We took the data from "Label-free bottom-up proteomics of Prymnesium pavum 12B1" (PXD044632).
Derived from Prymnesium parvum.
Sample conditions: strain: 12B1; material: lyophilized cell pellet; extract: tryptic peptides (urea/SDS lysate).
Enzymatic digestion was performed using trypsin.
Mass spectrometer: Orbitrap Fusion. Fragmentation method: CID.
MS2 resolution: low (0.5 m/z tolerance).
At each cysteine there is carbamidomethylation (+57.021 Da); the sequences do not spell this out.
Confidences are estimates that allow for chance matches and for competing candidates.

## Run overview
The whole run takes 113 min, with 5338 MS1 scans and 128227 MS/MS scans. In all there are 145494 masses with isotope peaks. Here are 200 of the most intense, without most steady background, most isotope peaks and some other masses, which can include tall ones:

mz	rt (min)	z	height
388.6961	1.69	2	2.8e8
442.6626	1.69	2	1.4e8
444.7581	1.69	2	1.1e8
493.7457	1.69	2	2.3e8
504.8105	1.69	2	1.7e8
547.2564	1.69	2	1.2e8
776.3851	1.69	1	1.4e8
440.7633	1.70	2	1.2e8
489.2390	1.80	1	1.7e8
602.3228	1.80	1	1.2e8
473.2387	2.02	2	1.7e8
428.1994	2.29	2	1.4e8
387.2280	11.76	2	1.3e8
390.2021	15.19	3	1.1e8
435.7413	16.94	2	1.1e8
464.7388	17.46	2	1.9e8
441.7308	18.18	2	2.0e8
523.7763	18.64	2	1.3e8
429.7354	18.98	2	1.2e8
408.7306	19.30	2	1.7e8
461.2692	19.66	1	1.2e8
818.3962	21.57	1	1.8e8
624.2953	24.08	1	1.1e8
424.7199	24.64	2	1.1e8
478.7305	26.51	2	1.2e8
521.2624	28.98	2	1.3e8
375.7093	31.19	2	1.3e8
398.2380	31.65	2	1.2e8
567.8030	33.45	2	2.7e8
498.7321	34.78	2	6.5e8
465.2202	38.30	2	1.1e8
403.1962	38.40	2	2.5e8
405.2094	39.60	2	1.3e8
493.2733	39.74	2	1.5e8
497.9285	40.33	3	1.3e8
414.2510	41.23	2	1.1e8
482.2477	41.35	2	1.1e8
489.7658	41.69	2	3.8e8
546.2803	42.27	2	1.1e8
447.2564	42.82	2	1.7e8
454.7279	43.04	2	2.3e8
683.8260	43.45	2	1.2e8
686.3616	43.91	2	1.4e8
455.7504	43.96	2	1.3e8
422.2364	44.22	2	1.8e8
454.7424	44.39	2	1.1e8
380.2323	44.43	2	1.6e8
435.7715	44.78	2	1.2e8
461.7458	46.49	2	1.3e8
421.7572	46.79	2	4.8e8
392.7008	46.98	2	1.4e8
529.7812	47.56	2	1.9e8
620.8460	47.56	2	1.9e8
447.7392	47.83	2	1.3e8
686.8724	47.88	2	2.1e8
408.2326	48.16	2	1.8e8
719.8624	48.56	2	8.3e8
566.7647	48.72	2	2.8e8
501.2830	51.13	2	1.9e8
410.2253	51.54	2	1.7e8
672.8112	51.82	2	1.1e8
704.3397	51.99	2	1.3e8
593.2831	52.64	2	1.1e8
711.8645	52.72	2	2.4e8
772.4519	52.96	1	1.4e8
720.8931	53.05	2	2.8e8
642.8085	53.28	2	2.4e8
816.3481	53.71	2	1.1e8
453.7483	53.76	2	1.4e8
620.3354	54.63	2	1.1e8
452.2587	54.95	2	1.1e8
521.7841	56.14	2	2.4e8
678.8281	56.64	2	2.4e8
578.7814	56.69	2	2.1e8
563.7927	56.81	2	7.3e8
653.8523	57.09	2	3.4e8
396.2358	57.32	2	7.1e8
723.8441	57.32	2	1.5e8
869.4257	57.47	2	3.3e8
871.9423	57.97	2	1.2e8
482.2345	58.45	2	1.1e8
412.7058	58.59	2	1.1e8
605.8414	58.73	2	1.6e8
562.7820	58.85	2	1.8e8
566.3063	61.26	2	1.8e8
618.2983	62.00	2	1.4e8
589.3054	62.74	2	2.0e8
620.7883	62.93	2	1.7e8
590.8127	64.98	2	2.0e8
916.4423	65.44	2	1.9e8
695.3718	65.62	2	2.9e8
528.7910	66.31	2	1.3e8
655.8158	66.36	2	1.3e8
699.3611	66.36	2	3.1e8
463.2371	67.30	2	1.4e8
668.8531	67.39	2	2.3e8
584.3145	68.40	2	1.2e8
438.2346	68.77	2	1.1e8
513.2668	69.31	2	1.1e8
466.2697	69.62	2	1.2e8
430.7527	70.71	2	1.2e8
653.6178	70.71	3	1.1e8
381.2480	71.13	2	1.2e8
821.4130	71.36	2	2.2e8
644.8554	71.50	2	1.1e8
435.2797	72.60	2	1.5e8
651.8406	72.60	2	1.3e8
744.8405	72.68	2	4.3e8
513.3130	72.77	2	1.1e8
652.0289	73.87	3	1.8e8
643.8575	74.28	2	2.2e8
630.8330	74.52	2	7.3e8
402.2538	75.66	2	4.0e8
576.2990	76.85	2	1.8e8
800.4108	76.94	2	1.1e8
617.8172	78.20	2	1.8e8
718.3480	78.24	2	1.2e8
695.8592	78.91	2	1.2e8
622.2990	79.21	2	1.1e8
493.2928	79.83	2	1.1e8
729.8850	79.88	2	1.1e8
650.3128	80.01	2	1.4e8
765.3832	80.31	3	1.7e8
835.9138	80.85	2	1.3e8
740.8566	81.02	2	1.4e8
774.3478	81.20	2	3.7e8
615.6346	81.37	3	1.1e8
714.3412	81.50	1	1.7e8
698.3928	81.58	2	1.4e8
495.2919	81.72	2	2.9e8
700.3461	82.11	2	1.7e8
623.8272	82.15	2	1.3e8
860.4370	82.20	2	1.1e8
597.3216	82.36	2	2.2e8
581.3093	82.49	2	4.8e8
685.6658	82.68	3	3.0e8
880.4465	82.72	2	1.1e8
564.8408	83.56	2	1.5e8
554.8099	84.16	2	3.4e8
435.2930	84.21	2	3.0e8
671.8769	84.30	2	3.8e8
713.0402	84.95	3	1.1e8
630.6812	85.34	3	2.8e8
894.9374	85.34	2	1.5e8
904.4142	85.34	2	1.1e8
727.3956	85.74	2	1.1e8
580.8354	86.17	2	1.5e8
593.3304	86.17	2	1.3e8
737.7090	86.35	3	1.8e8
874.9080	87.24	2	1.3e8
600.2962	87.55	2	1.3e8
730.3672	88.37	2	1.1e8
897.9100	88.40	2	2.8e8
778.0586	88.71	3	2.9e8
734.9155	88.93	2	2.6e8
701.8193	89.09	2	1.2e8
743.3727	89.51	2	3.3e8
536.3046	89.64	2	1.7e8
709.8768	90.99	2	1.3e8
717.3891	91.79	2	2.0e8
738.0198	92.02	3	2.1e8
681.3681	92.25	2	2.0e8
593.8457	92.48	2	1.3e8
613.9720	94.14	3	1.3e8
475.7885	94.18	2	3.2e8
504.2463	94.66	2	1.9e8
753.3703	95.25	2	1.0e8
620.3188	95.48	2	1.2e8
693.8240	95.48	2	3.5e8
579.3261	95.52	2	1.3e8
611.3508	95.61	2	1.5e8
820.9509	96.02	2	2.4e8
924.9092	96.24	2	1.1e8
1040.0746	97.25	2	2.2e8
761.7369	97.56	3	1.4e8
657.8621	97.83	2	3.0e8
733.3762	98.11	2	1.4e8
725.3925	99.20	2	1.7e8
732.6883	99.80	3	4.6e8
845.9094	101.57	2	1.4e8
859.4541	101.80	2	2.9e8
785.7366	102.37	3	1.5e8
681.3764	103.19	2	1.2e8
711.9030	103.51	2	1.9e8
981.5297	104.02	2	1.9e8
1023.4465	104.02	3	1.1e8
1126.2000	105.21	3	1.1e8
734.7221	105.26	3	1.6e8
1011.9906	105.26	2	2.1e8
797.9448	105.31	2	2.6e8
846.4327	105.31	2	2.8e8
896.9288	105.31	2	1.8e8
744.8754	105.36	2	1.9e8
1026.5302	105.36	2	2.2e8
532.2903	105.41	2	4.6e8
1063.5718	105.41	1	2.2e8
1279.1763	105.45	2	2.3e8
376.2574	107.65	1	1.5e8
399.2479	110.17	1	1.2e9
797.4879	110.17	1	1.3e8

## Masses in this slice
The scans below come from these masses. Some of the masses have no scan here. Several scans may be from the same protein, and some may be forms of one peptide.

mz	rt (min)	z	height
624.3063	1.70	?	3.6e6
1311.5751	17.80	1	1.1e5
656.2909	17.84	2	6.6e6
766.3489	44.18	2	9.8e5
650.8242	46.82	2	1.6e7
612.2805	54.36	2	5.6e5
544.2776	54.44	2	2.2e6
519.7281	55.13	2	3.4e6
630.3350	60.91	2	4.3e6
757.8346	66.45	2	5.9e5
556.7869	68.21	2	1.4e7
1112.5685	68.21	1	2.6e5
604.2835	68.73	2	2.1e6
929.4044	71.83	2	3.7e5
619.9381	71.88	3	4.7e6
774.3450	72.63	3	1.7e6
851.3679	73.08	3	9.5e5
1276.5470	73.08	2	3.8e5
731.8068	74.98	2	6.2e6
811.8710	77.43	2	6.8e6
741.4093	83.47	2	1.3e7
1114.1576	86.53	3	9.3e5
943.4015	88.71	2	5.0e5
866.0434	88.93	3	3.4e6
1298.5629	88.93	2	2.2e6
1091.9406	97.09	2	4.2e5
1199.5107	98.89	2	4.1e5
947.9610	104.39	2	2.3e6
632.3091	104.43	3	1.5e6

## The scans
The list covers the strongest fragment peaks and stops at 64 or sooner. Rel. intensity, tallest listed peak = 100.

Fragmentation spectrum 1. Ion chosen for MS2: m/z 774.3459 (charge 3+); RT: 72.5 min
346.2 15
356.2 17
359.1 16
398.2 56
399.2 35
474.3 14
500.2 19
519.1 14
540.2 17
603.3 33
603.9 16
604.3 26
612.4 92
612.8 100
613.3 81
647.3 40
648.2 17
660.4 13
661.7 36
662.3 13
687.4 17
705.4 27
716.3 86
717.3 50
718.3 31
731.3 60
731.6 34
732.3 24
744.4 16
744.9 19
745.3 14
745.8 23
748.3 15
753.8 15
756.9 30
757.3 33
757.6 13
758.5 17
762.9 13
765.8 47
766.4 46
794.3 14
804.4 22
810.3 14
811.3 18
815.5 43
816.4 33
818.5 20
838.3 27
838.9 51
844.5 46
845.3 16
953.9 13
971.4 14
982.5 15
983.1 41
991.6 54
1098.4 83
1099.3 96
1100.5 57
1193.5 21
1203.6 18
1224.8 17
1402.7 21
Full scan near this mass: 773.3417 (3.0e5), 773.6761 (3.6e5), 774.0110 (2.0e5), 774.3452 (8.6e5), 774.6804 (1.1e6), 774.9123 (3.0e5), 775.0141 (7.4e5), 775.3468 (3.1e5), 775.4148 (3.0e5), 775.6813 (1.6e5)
Shortlist: {"GSDVCQYCQPPTIVGCTPPGK": 0.90}
Peak assignments: y12++ at 612.4, y7+ at 716.3, b9+ at 1098.4, y4+ at 398.2, y7+ isotope at 717.3, y8+ at 815.5, y15++ at 838.3, b13-H2O++ at 744.9, b4+ at 359.1, b13++ at 753.8, b14-H2O++ at 794.3, b7+ at 810.3, b5+ at 519.1

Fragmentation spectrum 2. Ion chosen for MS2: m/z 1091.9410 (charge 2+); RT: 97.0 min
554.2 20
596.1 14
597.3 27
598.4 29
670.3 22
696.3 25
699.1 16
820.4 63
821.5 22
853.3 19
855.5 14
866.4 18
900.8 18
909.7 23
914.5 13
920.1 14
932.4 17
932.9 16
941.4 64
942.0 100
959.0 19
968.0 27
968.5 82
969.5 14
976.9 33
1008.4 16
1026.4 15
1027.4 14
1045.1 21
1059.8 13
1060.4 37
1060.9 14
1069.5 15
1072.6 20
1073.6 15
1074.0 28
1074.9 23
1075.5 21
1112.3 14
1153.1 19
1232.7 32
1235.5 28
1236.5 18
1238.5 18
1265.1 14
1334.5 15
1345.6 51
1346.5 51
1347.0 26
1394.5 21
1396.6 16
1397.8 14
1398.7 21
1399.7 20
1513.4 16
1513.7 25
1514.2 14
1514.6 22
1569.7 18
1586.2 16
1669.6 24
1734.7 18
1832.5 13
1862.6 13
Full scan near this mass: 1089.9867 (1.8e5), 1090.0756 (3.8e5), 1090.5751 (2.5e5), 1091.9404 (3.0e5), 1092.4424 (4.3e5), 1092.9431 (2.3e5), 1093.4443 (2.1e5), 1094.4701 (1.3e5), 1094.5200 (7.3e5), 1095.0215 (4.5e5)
Shortlist: {"WDPDGVDYYM[Oxidation]NDVFM[Oxidation]QR": 0.99}
Peak assignments: y15++ at 941.4, y9+ at 1235.5, y4+ at 597.3, y5+ at 696.3, y11+ at 1513.7, y13+ at 1669.6, b6+ at 670.3, y10+ at 1398.7, y8+ at 1072.6, y10+ isotope at 1399.7, y9+ isotope at 1236.5, y8+ isotope at 1073.6, b15-H2O+ at 1862.6

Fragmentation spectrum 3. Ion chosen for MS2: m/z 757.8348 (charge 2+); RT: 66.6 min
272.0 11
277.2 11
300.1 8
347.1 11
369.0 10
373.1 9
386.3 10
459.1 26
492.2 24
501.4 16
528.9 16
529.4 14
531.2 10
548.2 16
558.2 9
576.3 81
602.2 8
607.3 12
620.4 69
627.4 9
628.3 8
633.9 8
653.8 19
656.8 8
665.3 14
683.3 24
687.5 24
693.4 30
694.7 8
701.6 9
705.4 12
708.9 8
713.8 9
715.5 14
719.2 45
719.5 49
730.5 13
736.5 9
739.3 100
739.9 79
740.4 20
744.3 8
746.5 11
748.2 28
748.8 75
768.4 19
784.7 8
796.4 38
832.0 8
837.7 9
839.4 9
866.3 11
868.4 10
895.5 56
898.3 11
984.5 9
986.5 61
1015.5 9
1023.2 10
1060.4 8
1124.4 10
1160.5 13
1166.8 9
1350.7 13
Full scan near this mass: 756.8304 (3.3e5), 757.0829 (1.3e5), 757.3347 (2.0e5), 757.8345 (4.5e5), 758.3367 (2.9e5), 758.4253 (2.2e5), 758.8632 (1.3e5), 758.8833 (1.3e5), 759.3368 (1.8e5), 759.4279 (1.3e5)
Shortlist: {"[Gln->pyro-Glu]-QPCCPGLVQTTDR": 0.99}
Peak assignments: p-H2O++ at 748.8, y5+ at 620.4, y9+ at 986.5, b8+ at 895.5, y6+ at 719.5, b7+ at 796.4, b6+ at 683.3, y4+ at 492.2, y11++ at 653.8, a4+ at 501.4, b4+ at 529.4, b6-H2O+ at 665.3, b10+ at 1124.4, b3+ at 369.0, y5-H2O+ at 602.2

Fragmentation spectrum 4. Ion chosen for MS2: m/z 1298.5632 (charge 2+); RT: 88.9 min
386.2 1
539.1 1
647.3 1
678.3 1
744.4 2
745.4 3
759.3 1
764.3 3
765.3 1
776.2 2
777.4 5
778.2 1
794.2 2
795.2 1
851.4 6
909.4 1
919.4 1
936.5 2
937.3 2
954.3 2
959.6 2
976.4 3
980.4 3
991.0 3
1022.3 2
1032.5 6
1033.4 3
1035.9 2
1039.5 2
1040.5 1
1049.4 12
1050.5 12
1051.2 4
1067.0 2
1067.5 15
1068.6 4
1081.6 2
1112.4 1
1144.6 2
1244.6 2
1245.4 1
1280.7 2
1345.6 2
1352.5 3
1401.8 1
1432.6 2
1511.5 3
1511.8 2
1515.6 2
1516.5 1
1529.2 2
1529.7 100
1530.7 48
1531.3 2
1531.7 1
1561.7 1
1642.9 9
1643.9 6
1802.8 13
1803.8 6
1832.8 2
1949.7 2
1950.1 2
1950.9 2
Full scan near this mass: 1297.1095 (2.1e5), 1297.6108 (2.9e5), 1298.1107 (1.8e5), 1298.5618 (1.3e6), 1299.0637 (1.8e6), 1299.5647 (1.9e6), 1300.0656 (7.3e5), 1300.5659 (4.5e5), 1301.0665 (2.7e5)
Shortlist: {"GTDVCNFCIPSTYTESGGTYAPAK": 0.99}
Peak assignments: y15+ at 1529.7, y15+ isotope at 1530.7, b9+ at 1067.5, y17+ at 1802.8, b9-H2O+ at 1049.4, y16+ at 1642.9, y9+ at 851.4, y19++ at 1032.5, y17+ isotope at 1803.8, y16+ isotope at 1643.9, b7-NH3+ at 777.4, b9+ isotope at 1068.6, y8+ at 764.3, b12+ at 1352.5, y10+ at 980.4, b13+ at 1515.6, y14+ at 1432.6, b8+ at 954.3, y11+ at 1081.6, b7-H2O+ at 776.2, b7+ at 794.2, y12+ at 1244.6, y13+ at 1345.6, y4+ at 386.2, b13+ isotope at 1516.5, y8+ isotope at 765.3, y12+ isotope at 1245.4

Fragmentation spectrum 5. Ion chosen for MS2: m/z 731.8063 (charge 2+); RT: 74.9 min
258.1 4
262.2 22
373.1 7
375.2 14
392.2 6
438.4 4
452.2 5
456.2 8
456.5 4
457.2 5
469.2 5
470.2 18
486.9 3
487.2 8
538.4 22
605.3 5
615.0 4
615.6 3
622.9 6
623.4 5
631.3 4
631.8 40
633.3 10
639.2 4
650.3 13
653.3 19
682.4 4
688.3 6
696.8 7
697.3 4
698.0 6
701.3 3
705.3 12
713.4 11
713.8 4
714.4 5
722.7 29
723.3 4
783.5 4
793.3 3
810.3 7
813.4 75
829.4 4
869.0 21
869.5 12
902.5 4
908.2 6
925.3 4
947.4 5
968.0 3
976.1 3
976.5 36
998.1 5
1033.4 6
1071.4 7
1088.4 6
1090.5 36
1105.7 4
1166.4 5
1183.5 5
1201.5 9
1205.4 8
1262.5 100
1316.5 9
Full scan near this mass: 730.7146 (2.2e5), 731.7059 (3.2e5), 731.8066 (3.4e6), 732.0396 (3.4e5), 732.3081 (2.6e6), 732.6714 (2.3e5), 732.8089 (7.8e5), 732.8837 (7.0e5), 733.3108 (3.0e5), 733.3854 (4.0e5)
Shortlist: {"SLGDNYCDYIDK": 0.99}
Peak assignments: y10+ at 1262.5, y6+ at 813.4, y10++ at 631.8, y7+ at 976.5, y8+ at 1090.5, p-H2O++ at 722.7, y4+ at 538.4, y2+ at 262.2, y5+ at 653.3, b5-NH3+ at 470.2, y3+ at 375.2, b6+ at 650.3, b6-NH3+ at 633.3, b11+ at 1316.5, b10+ at 1201.5, y9+ at 1205.4, b5+ at 487.2, b7+ at 810.3, b4+ at 373.1, b9-NH3+ at 1071.4, y11++ at 688.3, b9+ at 1088.4, b8-NH3+ at 908.2, b10-H2O+ at 1183.5, b5-H2O+ at 469.2, b8+ at 925.3, b3+ at 258.1, b7-NH3+ at 793.3

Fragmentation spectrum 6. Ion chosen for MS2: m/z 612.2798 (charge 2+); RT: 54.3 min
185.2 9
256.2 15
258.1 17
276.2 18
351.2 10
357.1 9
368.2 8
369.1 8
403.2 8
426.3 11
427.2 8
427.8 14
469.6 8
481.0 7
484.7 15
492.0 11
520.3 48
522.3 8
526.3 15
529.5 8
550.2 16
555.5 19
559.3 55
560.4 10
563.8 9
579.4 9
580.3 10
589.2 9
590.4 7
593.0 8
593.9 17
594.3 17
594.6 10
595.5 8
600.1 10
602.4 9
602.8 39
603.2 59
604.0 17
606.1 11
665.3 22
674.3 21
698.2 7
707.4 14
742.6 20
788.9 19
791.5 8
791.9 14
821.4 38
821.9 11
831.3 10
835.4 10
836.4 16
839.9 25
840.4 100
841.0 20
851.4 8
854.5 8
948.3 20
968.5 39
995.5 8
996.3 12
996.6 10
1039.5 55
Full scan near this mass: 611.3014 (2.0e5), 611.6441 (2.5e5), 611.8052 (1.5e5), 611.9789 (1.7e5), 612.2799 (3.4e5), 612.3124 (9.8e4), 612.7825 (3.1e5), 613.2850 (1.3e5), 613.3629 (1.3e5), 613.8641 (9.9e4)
Shortlist: {"LAAFM[Oxidation]DPADEK": 0.99}
Peak assignments: p-H2O++ at 603.2, y5+ at 559.3, y9+ at 1039.5, y9++ at 520.3, y8+ at 968.5, y7+ at 821.4, b6+ at 665.3, y6+ at 674.3, b9+ at 948.3, y2+ at 276.2, y2-H2O+ at 258.1, b5+ at 550.2, b3+ at 256.2, y8++ at 484.7, y5+ isotope at 560.4, b2+ at 185.2, b4+ at 403.2, a5+ at 522.3

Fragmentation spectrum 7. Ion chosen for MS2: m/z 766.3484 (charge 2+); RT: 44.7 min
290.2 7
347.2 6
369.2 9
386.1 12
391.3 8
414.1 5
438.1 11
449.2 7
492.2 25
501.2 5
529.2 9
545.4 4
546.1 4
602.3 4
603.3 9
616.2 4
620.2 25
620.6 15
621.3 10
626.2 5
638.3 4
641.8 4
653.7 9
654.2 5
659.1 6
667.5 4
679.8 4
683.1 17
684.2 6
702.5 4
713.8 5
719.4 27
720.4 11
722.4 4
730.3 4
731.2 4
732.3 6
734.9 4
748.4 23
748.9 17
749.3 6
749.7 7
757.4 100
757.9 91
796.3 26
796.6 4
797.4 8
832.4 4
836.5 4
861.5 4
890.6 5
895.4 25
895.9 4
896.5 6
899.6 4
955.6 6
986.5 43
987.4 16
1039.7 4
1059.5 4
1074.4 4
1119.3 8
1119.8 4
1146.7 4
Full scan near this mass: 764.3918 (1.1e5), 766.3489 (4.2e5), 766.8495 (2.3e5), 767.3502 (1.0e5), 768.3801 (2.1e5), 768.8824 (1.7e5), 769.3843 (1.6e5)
Against scan 3, the neutral mass is about 17.03 Da heavier. Recurring here: that scan's y4+, y5+, y6+, y9+ and y11++. Shifted by that mass: that scan's b3+ to 386.1, b4+ to 546.1.
Shortlist: {"QPCCPGLVQTTDR": 0.99}
Peak assignments: p-H2O++ at 757.4, y9+ at 986.5, y6+ at 719.4, b7-NH3+ at 796.3, y4+ at 492.2, b8-NH3+ at 895.4, y5+ at 620.2, b6-NH3+ at 683.1, y9+ isotope at 987.4, b3+ at 386.1, y6+ isotope at 720.4, y11++ at 653.7, b3-NH3+ at 369.2, y5-NH3+ at 603.3, b4-NH3+ at 529.2, y3+ at 391.3, y2+ at 290.2, b6-NH3+ isotope at 684.2, b5-NH3+ at 626.2, b4+ at 546.1, y5-H2O+ at 602.3, y10+ at 1146.7, y7+ at 832.4

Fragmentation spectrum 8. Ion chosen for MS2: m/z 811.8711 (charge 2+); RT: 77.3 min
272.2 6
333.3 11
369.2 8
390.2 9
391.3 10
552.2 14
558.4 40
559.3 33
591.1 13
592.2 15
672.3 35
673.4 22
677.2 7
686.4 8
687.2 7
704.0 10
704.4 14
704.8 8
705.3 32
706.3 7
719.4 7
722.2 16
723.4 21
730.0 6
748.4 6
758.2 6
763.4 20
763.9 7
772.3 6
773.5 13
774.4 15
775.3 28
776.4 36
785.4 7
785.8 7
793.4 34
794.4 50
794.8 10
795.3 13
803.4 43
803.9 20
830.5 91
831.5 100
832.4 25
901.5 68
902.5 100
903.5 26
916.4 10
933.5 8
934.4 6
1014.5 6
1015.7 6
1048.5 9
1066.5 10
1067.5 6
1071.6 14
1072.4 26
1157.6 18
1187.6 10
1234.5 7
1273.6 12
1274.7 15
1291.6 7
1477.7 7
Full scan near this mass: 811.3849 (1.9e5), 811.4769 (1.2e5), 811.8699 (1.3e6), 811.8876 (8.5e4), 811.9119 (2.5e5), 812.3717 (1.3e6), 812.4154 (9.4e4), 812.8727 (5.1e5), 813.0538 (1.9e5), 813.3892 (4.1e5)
Shortlist: {"EGYSDGLAGTNPAGWK": 0.99}
Peak assignments: y8+ at 830.5, y9+ at 901.5, y5+ at 558.4, y6+ at 672.3, b8+ at 793.4, b8-H2O+ at 775.3, p-NH3++ at 803.9, b7-H2O+ at 704.4, y11+ at 1071.6, b5+ at 552.2, y7+ at 773.5, b6-H2O+ at 591.1, y13+ or b14-NH3+ at 1273.6, y2+ at 333.3, y3+ at 390.2, b11-NH3+ at 1048.5, b10-H2O+ at 933.5, y10+ at 1014.5

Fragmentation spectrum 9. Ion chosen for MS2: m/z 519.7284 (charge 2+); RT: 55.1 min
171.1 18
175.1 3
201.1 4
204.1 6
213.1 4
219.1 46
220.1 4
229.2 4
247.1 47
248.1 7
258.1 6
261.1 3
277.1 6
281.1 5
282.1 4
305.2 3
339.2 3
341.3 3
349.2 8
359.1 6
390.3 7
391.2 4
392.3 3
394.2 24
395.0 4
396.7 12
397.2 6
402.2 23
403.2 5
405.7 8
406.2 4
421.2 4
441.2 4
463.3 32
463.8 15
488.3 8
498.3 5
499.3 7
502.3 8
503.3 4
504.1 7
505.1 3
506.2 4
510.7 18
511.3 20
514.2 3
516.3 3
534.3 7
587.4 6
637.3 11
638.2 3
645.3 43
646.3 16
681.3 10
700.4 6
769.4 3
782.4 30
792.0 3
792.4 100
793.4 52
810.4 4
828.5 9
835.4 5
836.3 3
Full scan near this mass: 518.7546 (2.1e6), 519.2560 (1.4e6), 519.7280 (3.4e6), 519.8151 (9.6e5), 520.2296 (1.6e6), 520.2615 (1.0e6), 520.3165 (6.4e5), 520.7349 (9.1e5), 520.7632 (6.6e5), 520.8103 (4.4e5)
Shortlist: {"DMFENPTGK": 0.99}
Peak assignments: y7+ at 792.4, y7+ isotope at 793.4, b2+ at 247.1, a2+ at 219.1, y6+ at 645.3, b3+ at 394.2, y4+ at 402.2, p-H2O++ at 510.7, y6+ isotope at 646.3, y7++ at 396.7, b5+ at 637.3, y5-NH3+ at 499.3, y2+ at 204.1, y5-H2O+ at 498.3, y4+ isotope at 403.2, b7+ at 835.4, b3+ isotope at 395.0, b2-H2O+ at 229.2, y3+ at 305.2, y5+ at 516.3, b7+ isotope at 836.3, b5+ isotope at 638.2

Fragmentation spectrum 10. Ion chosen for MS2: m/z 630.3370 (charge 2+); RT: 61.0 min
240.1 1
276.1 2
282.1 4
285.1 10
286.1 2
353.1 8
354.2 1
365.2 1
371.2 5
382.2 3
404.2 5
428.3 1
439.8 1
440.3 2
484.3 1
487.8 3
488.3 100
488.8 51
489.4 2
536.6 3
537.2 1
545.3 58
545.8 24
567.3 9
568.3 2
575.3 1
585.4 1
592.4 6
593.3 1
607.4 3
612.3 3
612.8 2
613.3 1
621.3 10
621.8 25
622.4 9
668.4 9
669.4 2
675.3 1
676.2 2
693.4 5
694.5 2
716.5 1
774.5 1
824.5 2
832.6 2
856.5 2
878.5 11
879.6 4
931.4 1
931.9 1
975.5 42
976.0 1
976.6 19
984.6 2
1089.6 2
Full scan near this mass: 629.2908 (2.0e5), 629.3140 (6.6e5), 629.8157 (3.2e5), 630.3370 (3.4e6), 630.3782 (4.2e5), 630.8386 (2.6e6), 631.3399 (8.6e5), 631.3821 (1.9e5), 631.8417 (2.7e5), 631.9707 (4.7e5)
Shortlist: {"GLNPPITYQTR": 0.99}
Peak assignments: y8++ at 488.3, y9++ at 545.3, y8+ at 975.5, y7+ at 878.5, b3+ at 285.1, p-H2O++ at 621.3, y4+ at 567.3, y5+ at 668.4, b6+ at 592.4, b7+ at 693.4, y3+ at 404.2, y7+ isotope at 879.6, b4+ at 382.2, y4+ isotope at 568.3, b8+ at 856.5, y5+ isotope at 669.4, b7+ isotope at 694.5, b6+ isotope at 593.3

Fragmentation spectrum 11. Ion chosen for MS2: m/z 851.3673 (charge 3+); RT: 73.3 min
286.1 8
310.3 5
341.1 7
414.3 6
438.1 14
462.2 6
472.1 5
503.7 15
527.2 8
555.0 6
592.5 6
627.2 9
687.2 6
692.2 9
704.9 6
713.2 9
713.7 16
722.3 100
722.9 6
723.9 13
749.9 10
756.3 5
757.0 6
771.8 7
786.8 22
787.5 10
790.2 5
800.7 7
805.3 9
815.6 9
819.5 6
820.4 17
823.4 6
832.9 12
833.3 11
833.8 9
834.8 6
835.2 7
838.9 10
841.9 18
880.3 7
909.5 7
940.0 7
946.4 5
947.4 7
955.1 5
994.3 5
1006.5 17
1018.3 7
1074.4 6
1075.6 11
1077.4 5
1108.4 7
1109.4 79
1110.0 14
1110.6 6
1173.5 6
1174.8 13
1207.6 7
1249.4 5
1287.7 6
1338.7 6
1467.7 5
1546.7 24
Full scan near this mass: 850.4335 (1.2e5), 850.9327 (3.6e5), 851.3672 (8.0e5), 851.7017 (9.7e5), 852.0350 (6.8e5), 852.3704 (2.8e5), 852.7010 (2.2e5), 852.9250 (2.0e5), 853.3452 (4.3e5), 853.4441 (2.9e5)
Shortlist: {"VGEICQYCVPPDQPGNACTMAGK": 0.90}
Peak assignments: y14++ at 722.3, b9+ at 1109.4, b13+ at 1546.7, b15-H2O++ at 841.9, y10+ at 1006.5, y10++ at 503.7, b7-NH3+ at 833.3, b3+ at 286.1, y15++ at 771.8, y9+ at 909.5, b6+ at 687.2, y12+ at 1249.4, y19++ at 1077.4

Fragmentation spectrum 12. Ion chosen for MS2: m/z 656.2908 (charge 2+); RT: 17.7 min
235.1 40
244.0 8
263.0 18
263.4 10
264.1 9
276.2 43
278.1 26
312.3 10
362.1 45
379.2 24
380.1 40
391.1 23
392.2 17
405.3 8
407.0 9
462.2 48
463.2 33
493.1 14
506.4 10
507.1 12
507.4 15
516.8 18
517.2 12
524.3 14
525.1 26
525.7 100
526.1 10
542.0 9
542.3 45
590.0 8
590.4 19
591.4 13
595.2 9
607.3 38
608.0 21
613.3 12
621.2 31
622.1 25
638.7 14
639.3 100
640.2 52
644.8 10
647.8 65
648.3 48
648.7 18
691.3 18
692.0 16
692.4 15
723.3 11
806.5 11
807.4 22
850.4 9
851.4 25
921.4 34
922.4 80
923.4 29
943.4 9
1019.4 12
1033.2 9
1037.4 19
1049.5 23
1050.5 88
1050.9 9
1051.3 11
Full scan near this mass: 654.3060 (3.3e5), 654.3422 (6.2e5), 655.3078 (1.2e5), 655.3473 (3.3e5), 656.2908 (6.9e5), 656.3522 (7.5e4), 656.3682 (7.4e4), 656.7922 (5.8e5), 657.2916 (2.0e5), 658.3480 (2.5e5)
Shortlist: {"VYQDDTQGETR": 0.99}
Peak assignments: p-H2O++ at 647.8, p-NH3++ at 648.3, y4+ at 462.2, y2+ at 276.2, a2+ at 235.1, y8+ at 921.4, b5+ at 621.2, y9+ at 1049.5, b3+ at 391.1, y5+ at 590.4, y6+ at 691.3, b2+ at 263.0, b9-NH3+ at 1019.4, b7+ at 850.4, y3+ at 405.3

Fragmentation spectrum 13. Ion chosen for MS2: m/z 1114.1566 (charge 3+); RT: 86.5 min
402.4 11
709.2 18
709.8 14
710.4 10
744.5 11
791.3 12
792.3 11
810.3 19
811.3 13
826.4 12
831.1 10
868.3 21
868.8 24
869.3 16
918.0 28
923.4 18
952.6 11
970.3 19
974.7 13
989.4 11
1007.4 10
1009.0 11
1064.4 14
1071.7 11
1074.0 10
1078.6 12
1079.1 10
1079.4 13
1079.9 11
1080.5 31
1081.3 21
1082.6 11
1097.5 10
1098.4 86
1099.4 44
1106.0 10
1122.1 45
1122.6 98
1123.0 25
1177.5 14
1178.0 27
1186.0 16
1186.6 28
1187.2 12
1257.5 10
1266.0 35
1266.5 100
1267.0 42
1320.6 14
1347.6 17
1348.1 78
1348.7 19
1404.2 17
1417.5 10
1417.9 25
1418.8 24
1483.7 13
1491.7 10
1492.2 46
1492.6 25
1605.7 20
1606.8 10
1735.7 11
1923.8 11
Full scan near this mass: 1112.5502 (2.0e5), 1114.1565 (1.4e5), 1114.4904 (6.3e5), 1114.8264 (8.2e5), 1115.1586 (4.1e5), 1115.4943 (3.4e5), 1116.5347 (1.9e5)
Relative to scan 1, this peptide measures about 1019.43 Da heavier. Recurring here: that scan's b7+ and b9+. Moved by the same mass, divided by the ion's charge: that scan's y7+ to 1735.7 (y16+ here), y12++ to 1122.1 (y21++ here), y15++ to 1347.6 (y24++ here).
Shortlist: {"GSDVCQYCQPPTIVGCTPPGKDMFENPTGK": 0.99}
Peak assignments: b9+ at 1098.4, y21++ at 1122.1, b9+ isotope at 1099.4, y23++ at 1266.0, b9-H2O+ at 1080.5, y22++ at 1186.6, y17++ at 918.0, y16++ at 868.8, b14+ at 1605.7, b8+ at 970.3, b24++ at 1348.7, b7+ at 810.3, y8+ at 923.4, b25-H2O++ at 1404.2, y24++ at 1347.6, y12+ at 1320.6, y18++ at 974.7, y22+++ at 791.3, b17+ at 1923.8, y16+ at 1735.7, b20-H2O++ at 1079.1, y26++ at 1491.7, y20++ at 1074.0, b14+ isotope at 1606.8

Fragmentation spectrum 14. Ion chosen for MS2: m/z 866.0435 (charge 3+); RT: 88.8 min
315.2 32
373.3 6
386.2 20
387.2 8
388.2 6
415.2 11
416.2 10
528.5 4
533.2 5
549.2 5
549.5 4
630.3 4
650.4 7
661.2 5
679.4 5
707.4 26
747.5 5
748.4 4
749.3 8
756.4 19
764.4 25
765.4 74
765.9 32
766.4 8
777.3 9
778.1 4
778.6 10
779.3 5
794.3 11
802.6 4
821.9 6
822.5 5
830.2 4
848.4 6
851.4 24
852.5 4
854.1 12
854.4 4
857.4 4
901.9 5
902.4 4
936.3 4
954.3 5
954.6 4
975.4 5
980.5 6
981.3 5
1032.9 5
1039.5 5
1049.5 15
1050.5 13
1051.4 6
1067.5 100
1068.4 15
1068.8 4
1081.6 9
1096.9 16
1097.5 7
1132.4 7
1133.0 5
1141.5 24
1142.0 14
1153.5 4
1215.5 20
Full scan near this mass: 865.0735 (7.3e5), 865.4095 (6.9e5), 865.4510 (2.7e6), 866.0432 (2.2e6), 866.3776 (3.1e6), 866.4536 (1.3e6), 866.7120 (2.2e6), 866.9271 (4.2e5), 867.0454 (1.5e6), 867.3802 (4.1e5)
The same neutral mass as scan 4, at another charge and at about the same time. Recurring here: that scan's b7+, b8+, b9+, y4+, y8+, y9+, y10+ and y11+.
Shortlist: {"GTDVCNFCIPSTYTESGGTYAPAK": 0.99}
Peak assignments: b9+ at 1067.5, y15++ at 765.4, y3+ at 315.2, y7+ at 707.4, y8+ at 764.4, b21++ at 1141.5, y9+ at 851.4, y4+ at 386.2, y15-H2O++ at 756.4, b20-H2O++ at 1096.9, b9-H2O+ at 1049.5, b9+ isotope at 1068.4, b9-H2O+ isotope at 1050.5, b7+ at 794.3, b7-NH3+ at 777.3, y11+ at 1081.6, b13-H2O++ at 749.3, b21-H2O++ at 1132.4, y6+ at 650.4, y10+ at 980.5, b4+ at 373.3, y16++ at 821.9, y17++ at 901.9, b5+ at 533.2, y18++ at 975.4, a9+ at 1039.5, b8+ at 954.3, b7-NH3+ isotope at 778.1, y9+ isotope at 852.5

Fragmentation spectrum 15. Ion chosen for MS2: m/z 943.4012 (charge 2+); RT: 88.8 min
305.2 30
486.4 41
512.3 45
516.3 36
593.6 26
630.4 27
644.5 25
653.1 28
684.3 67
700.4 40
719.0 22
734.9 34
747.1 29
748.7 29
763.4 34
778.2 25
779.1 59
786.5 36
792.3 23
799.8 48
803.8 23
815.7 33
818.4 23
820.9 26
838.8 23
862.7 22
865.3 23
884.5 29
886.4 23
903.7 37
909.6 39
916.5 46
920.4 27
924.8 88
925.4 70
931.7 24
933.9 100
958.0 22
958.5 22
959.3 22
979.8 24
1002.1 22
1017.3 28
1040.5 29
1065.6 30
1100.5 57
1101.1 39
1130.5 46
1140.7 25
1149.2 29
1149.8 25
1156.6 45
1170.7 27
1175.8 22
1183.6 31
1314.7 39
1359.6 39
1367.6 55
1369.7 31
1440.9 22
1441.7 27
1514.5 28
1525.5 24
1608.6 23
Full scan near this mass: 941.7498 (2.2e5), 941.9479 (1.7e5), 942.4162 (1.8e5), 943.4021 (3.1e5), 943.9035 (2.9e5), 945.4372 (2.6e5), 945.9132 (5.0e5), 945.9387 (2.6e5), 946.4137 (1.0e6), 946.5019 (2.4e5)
Shortlist: {"[Formyl]-FEVDPTENYHNYAMK": 0.30, "another sequence or form": 0.70}
Peak assignments: y11++ at 684.3, y11+ at 1367.6, y4+ at 512.3, y6+ at 763.4, b2+ at 305.2, y8+ at 1040.5, a7+ at 818.4, b13+ at 1608.6

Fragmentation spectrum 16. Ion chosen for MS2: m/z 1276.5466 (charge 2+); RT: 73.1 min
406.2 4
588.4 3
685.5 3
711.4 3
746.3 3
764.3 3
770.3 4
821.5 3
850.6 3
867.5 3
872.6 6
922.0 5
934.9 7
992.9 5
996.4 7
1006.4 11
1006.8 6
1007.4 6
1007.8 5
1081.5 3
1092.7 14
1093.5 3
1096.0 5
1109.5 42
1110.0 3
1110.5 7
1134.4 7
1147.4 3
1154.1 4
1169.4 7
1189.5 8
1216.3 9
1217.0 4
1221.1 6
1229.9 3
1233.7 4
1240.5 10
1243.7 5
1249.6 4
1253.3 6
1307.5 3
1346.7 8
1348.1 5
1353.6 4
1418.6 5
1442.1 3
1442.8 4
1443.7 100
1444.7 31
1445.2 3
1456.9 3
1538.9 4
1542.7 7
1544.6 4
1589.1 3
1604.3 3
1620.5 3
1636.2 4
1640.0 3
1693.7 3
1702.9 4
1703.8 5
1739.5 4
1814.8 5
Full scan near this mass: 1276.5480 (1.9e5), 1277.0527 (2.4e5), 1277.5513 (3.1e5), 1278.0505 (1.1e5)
The same neutral mass as scan 11, in a different charge state and at about the same time. Shared peaks include scan 11's b9+, y10+ and y12+.
Shortlist: {"VGEICQYCVPPDQPGNACTMAGK": 0.90}
Peak assignments: y14+ at 1443.7, b9+ at 1109.5, y14+ isotope at 1444.7, y10+ at 1006.4, y13+ at 1346.7, b10-NH3+ at 1189.5, y15+ at 1542.7, b16+ at 1814.8, y16+ isotope at 1703.8, b12+ at 1418.6, y16+ at 1702.9, y4+ at 406.2, y12+ at 1249.6, a9+ at 1081.5

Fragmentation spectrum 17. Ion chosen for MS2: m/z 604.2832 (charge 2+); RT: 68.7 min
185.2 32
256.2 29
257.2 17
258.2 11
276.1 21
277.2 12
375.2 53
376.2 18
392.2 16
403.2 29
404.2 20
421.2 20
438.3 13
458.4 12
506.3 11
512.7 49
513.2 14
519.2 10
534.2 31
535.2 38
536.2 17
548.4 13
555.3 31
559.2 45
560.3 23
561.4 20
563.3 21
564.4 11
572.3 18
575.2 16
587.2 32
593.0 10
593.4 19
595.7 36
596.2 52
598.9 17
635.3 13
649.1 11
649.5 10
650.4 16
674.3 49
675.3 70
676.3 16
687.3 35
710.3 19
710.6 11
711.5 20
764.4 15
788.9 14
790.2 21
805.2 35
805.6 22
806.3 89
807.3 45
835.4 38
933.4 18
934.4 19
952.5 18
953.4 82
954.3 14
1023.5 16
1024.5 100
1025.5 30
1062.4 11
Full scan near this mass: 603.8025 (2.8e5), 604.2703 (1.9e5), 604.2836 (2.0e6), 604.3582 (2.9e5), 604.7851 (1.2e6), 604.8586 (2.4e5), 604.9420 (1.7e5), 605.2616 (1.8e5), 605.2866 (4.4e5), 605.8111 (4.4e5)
Against scan 6, this peptide measures about 15.99 Da lighter. Shared peaks include that scan's b2+, b3+, y2+, y5+ and y6+. Shifted by that mass, divided by the ion's charge: that scan's b5+ to 534.2, y7+ to 805.2, y8+ to 952.5, y9+ to 1023.5, y9++ to 512.7.
Shortlist: {"LAAFMDPADEK": 0.99}
Peak assignments: a4+ at 375.2, y9++ at 512.7, y6+ at 674.3, y5+ at 559.2, y7+ at 805.2, b2+ at 185.2, b5+ at 534.2, b3+ at 256.2, b4+ or y7++ at 403.2, y2+ at 276.1, y8-H2O+ at 934.4, y8+ at 952.5, y9+ at 1023.5, a5+ at 506.3

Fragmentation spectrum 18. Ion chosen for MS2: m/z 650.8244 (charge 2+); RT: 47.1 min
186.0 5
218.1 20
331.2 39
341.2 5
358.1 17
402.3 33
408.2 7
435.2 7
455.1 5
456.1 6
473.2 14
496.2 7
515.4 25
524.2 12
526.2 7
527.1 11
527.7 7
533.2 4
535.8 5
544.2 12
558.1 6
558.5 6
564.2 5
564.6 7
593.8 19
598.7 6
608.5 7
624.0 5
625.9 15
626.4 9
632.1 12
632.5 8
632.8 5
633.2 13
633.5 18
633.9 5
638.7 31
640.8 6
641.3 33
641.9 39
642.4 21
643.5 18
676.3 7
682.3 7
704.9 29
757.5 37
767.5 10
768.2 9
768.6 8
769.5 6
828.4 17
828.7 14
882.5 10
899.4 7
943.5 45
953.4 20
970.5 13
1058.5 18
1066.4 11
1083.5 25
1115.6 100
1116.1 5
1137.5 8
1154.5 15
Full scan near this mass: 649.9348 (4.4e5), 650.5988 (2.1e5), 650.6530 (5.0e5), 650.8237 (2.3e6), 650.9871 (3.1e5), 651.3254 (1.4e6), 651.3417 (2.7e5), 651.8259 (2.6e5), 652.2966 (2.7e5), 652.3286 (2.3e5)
Shortlist: {"NAGDDANQLALAK": 0.99}
Peak assignments: y11+ at 1115.6, y9+ at 943.5, p-H2O++ at 641.9, y3+ at 331.2, y7+ at 757.5, y4+ at 402.3, b11+ at 1083.5, y5+ at 515.4, y2+ at 218.1, b10-NH3+ at 953.4, y12++ at 593.8, y10+ at 1058.5, y8+ at 828.4, b4+ at 358.1, b12+ at 1154.5, b5+ at 473.2, b10+ at 970.5, b6+ at 544.2, b6-NH3+ at 527.1, b9-NH3+ at 882.5, y6-NH3+ at 626.4, b8-H2O+ at 768.2, b12-NH3+ at 1137.5, b6-H2O+ at 526.2, b9+ at 899.4, b5-NH3+ at 456.1, y11++ at 558.5, b5-H2O+ at 455.1, b4-NH3+ at 341.2, b2+ at 186.0

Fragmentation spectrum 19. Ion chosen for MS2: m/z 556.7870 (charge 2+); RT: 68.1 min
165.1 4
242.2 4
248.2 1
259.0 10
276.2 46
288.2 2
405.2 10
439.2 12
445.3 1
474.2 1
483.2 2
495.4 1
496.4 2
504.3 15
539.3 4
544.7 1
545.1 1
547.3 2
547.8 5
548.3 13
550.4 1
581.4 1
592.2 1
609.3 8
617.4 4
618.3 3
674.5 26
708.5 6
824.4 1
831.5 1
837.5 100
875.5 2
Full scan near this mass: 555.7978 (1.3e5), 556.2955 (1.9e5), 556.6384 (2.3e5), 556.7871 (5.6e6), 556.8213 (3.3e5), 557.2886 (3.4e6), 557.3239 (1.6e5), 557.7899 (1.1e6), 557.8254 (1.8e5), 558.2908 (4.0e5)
Shortlist: {"FQYGLVETR": 0.99}
Peak assignments: y7+ at 837.5, y2+ or b2+ at 276.2, y6+ at 674.5, y4+ at 504.3, b3+ at 439.2, y3+ at 405.2, b2-NH3+ or y2-NH3+ at 259.0, b5+ at 609.3, b6+ at 708.5, p-H2O++ at 547.8, y5+ at 617.4, y8++ at 483.2, b4+ at 496.4

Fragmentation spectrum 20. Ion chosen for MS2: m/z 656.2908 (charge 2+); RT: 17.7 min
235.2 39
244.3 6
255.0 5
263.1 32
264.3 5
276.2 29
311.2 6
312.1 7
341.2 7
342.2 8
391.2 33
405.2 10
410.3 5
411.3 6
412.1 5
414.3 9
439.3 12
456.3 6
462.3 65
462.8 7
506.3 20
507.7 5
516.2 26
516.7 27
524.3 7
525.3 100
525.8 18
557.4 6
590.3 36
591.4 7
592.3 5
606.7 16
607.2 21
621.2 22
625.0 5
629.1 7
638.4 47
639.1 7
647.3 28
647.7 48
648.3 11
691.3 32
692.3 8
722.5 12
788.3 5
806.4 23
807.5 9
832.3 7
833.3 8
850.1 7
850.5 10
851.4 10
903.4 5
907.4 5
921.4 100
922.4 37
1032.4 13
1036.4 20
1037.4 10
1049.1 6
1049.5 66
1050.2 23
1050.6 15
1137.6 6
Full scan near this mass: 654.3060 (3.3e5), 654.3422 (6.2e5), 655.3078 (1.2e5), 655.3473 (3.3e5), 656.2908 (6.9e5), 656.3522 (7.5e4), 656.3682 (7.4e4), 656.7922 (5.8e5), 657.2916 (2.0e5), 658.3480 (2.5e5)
The same precursor as scan 12 and at about the same time. Recurring here: that scan's b7+, y2+, y3+, y4+, y5+, y6+, y8+ and y9+.
Shortlist: {"VYQDDTQGETR": 0.99}
Peak assignments: y8+ at 921.4, y9++ at 525.3, y9+ at 1049.5, y4+ at 462.3, p-H2O++ at 647.7, a2+ at 235.2, y8+ isotope at 922.4, y5+ at 590.3, b3+ at 391.2, b2+ at 263.1, y6+ at 691.3, y2+ at 276.2, y9-H2O++ at 516.2, y7+ at 806.4, b5+ at 621.2, y10++ at 607.2, b4+ at 506.3, b9+ at 1036.4, y9-NH3+ at 1032.4, b6+ at 722.5, b9+ isotope at 1037.4, y3+ at 405.2, b7+ at 850.5, y7+ isotope at 807.5, y6+ isotope at 692.3, b7-NH3+ at 833.3, b7-H2O+ at 832.3, y5+ isotope at 591.4, b10+ at 1137.6, y8-H2O+ at 903.4, b8+ at 907.4

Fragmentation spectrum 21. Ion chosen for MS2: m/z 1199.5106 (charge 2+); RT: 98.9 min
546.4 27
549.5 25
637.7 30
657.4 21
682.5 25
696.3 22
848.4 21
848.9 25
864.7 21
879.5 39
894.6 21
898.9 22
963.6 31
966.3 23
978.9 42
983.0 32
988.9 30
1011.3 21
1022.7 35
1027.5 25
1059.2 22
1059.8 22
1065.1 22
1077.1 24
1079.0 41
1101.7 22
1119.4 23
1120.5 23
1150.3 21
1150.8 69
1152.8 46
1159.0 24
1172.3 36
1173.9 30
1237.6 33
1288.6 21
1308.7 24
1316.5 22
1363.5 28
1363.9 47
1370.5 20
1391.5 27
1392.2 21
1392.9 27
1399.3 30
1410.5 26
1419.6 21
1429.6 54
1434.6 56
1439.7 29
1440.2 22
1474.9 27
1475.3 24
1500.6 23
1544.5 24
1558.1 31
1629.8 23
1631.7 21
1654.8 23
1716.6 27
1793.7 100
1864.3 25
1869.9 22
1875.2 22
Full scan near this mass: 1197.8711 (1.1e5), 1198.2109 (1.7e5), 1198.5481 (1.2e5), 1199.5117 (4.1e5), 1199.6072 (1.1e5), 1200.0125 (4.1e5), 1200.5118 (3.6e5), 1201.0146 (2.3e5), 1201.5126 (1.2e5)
Shortlist: {"LSLQYGM[Oxidation]CCIEEDTSGLYDK": 0.90}
Peak assignments: y15+ at 1793.7, y12+ at 1429.6, y16++ at 978.9, b14+ at 1716.6, y6+ at 682.5, y9+ at 1027.5, b12+ at 1500.6

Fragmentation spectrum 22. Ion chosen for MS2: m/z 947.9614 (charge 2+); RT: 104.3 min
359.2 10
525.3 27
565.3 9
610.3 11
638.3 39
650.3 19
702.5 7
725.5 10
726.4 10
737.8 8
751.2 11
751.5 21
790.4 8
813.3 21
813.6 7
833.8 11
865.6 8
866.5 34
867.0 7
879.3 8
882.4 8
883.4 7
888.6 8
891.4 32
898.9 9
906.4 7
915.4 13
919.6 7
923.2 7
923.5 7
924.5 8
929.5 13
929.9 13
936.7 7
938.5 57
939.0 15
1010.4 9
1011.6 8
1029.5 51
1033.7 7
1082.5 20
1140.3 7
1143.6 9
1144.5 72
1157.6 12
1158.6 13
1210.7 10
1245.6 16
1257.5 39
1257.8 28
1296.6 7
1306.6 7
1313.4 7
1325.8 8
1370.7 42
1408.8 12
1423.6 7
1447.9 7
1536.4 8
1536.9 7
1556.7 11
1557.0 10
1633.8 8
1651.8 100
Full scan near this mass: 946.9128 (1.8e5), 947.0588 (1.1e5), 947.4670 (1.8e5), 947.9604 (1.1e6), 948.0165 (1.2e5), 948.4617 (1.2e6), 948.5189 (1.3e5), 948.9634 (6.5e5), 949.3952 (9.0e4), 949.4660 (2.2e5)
Shortlist: {"LPQWLLDSEYYQDPK": 0.99}
Peak assignments: b13+ at 1651.8, y9+ at 1144.5, p-H2O++ at 938.5, y8+ at 1029.5, y11+ at 1370.7, b5+ at 638.3, y10+ at 1257.5, b7+ at 866.5, y14++ at 891.4, b4+ at 525.3, b6+ at 751.5, y6+ at 813.3, b9+ at 1082.5, y5+ at 650.3, b10+ at 1245.6, b11+ at 1408.8, y12+ at 1556.7, a5+ at 610.3, y3+ at 359.2, y14-H2O++ at 882.4, y7-H2O+ at 924.5, b13-H2O+ at 1633.8, b8-NH3+ at 936.7, b12+ at 1536.9

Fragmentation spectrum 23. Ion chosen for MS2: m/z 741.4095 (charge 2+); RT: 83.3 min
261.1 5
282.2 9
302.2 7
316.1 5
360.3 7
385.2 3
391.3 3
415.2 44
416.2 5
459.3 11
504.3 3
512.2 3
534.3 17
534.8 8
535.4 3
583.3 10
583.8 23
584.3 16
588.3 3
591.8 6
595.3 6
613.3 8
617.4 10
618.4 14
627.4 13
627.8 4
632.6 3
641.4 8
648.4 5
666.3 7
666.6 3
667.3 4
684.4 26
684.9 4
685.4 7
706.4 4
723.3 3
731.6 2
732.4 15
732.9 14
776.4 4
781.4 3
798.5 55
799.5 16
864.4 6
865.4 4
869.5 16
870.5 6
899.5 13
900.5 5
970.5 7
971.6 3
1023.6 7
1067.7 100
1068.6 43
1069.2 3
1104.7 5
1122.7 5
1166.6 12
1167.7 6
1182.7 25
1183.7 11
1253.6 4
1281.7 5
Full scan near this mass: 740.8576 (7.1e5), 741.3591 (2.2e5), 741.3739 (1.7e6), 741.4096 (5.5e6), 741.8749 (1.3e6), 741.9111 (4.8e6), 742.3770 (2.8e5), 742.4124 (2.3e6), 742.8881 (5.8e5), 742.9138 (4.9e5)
Shortlist: {"ISVDPATPLEVVNK": 0.99}
Peak assignments: y10+ at 1067.7, y7+ at 798.5, b4+ at 415.2, y10+ isotope at 1068.6, b7+ at 684.4, y11+ at 1182.7, y10++ at 534.3, y7+ isotope at 799.5, p-H2O++ at 732.4, y8+ at 899.5, y4+ at 459.3, y11+ isotope at 1183.7, b6+ at 583.3, b3-H2O+ at 282.2, y12++ at 641.4, y3+ at 360.3, b10+ at 1023.6, y9+ at 970.5, b7-H2O+ at 666.3, y11++ at 591.8, b4+ isotope at 416.2, b11+ at 1122.7, b11-H2O+ at 1104.7, y8+ isotope at 900.5, y12+ at 1281.7, y2+ at 261.1, y13++ at 684.9, y9+ isotope at 971.6, y5+ at 588.3, b5+ at 512.2

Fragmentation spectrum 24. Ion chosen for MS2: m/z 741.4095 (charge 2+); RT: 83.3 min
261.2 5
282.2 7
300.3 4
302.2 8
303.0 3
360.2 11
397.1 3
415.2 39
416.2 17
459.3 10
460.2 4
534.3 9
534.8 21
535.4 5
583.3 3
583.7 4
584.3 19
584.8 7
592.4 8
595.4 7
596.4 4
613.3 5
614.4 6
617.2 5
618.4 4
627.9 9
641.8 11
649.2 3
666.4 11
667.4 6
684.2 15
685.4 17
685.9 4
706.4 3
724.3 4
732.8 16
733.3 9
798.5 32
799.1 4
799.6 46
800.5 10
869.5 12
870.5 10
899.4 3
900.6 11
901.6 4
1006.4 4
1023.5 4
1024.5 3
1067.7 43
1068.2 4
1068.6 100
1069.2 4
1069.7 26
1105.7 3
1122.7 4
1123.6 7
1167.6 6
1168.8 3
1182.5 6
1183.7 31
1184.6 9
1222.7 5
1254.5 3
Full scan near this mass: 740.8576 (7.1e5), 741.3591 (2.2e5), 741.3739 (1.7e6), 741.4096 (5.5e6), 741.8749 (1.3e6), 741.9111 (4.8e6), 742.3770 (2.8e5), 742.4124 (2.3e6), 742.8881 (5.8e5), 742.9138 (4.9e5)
The same precursor as scan 23 and at about the same time. The peaks in common include that scan's b10+, b11+, y2+, y3+, y4+, y7+, y10+ and y12++.
Shortlist: {"ISVDPATPLEVVNK": 0.98}
Peak assignments: y10+ at 1067.7, b4+ at 415.2, y7+ at 798.5, y10++ at 534.8, b7+ at 684.2, b7-H2O+ at 666.4, y3+ at 360.2, y12++ at 641.8, y4+ at 459.3, b3-H2O+ at 282.2, b7-H2O+ isotope at 667.4, y2+ at 261.2, b11+ at 1122.7, b10+ at 1023.5, b3+ at 300.3, b6+ at 583.3

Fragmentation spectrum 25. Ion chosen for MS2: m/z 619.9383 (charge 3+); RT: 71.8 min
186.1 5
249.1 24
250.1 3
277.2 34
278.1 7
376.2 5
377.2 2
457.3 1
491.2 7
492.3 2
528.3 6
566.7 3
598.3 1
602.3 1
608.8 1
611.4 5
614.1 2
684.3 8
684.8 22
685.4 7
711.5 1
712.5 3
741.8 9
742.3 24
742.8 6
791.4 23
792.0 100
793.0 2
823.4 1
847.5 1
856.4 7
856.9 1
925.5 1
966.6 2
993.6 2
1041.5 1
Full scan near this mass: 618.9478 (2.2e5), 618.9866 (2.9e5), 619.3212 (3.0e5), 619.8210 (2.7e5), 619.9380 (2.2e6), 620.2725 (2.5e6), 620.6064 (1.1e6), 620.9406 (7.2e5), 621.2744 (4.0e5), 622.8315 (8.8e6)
Shortlist: {"FEVDPTENYHNYAMK": 0.90}
Peak assignments: b2+ at 277.2, a2+ at 249.1, y12++ at 742.3, y11++ at 684.3, b4+ at 491.2, b3+ at 376.2, b4+ isotope at 492.3, b3+ isotope at 377.2

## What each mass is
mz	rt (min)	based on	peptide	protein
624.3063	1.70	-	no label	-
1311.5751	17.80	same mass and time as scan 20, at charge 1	VYQDDTQGETR	GH16 domain-containing protein (A0AB34JCJ9)
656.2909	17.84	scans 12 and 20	VYQDDTQGETR	GH16 domain-containing protein (A0AB34JCJ9)
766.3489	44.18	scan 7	QPCCPGLVQTTDR	GH16 domain-containing protein (A0AB34JCJ9)
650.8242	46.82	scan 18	NAGDDANQLALAK	GH16 domain-containing protein (A0AB34JCJ9)
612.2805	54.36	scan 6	LAAFM[Oxidation]DPADEK	GH16 domain-containing protein (A0AB34JCJ9)
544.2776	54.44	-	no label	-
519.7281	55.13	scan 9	DMFENPTGK	GH16 domain-containing protein (A0AB34JCJ9)
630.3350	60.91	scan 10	GLNPPITYQTR	GH16 domain-containing protein (A0AB34JCJ9)
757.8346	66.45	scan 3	[Gln->pyro-Glu]-QPCCPGLVQTTDR	GH16 domain-containing protein (A0AB34JCJ9)
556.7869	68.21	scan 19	FQYGLVETR	GH16 domain-containing protein (A0AB34JCJ9)
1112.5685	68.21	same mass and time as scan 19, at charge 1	FQYGLVETR	GH16 domain-containing protein (A0AB34JCJ9)
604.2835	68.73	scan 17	LAAFMDPADEK	GH16 domain-containing protein (A0AB34JCJ9)
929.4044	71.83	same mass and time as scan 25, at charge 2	FEVDPTENYHNYAMK	GH16 domain-containing protein (A0AB34JCJ9)
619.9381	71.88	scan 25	FEVDPTENYHNYAMK	GH16 domain-containing protein (A0AB34JCJ9)
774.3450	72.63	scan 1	GSDVCQYCQPPTIVGCTPPGK	GH16 domain-containing protein (A0AB34JCJ9)
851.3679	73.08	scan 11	VGEICQYCVPPDQPGNACTMAGK	GH16 domain-containing protein (A0AB34JCJ9)
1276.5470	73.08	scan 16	VGEICQYCVPPDQPGNACTMAGK	GH16 domain-containing protein (A0AB34JCJ9)
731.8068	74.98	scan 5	SLGDNYCDYIDK	GH16 domain-containing protein (A0AB34JCJ9)
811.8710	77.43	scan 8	EGYSDGLAGTNPAGWK	GH16 domain-containing protein (A0AB34JCJ9)
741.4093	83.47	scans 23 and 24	ISVDPATPLEVVNK	GH16 domain-containing protein (A0AB34JCJ9)
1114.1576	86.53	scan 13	GSDVCQYCQPPTIVGCTPPGKDMFENPTGK	GH16 domain-containing protein (A0AB34JCJ9)
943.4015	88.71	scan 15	[Formyl]-FEVDPTENYHNYAMK (only a guess)	GH16 domain-containing protein (A0AB34JCJ9), if the peptide is right
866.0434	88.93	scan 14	GTDVCNFCIPSTYTESGGTYAPAK	GH16 domain-containing protein (A0AB34JCJ9)
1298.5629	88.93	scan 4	GTDVCNFCIPSTYTESGGTYAPAK	GH16 domain-containing protein (A0AB34JCJ9)
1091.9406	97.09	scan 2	WDPDGVDYYM[Oxidation]NDVFM[Oxidation]QR	GH16 domain-containing protein (A0AB34JCJ9)
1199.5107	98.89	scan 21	LSLQYGM[Oxidation]CCIEEDTSGLYDK	GH16 domain-containing protein (A0AB34JCJ9)
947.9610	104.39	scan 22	LPQWLLDSEYYQDPK	GH16 domain-containing protein (A0AB34JCJ9)
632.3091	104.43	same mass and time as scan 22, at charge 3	LPQWLLDSEYYQDPK	GH16 domain-containing protein (A0AB34JCJ9)

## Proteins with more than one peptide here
- Scans 1, 2, 3, 4, 5, 6, 7, 8, 9, 10, 11, 12, 13, 14, 16, 17, 18, 19, 20, 21, 22, 23, 24 and 25: 18 peptides of GH16 domain-containing protein (AB1Y20_003071, A0AB34JCJ9). These scans cover residues 117-139, 165-194, 196-208, 211-248, 309-319, 355-363, 472-503, 574-595, 617-629, 637-648, 677-696, 716-730 and 736-751 of its 767 residues. Scan 15 may belong here too.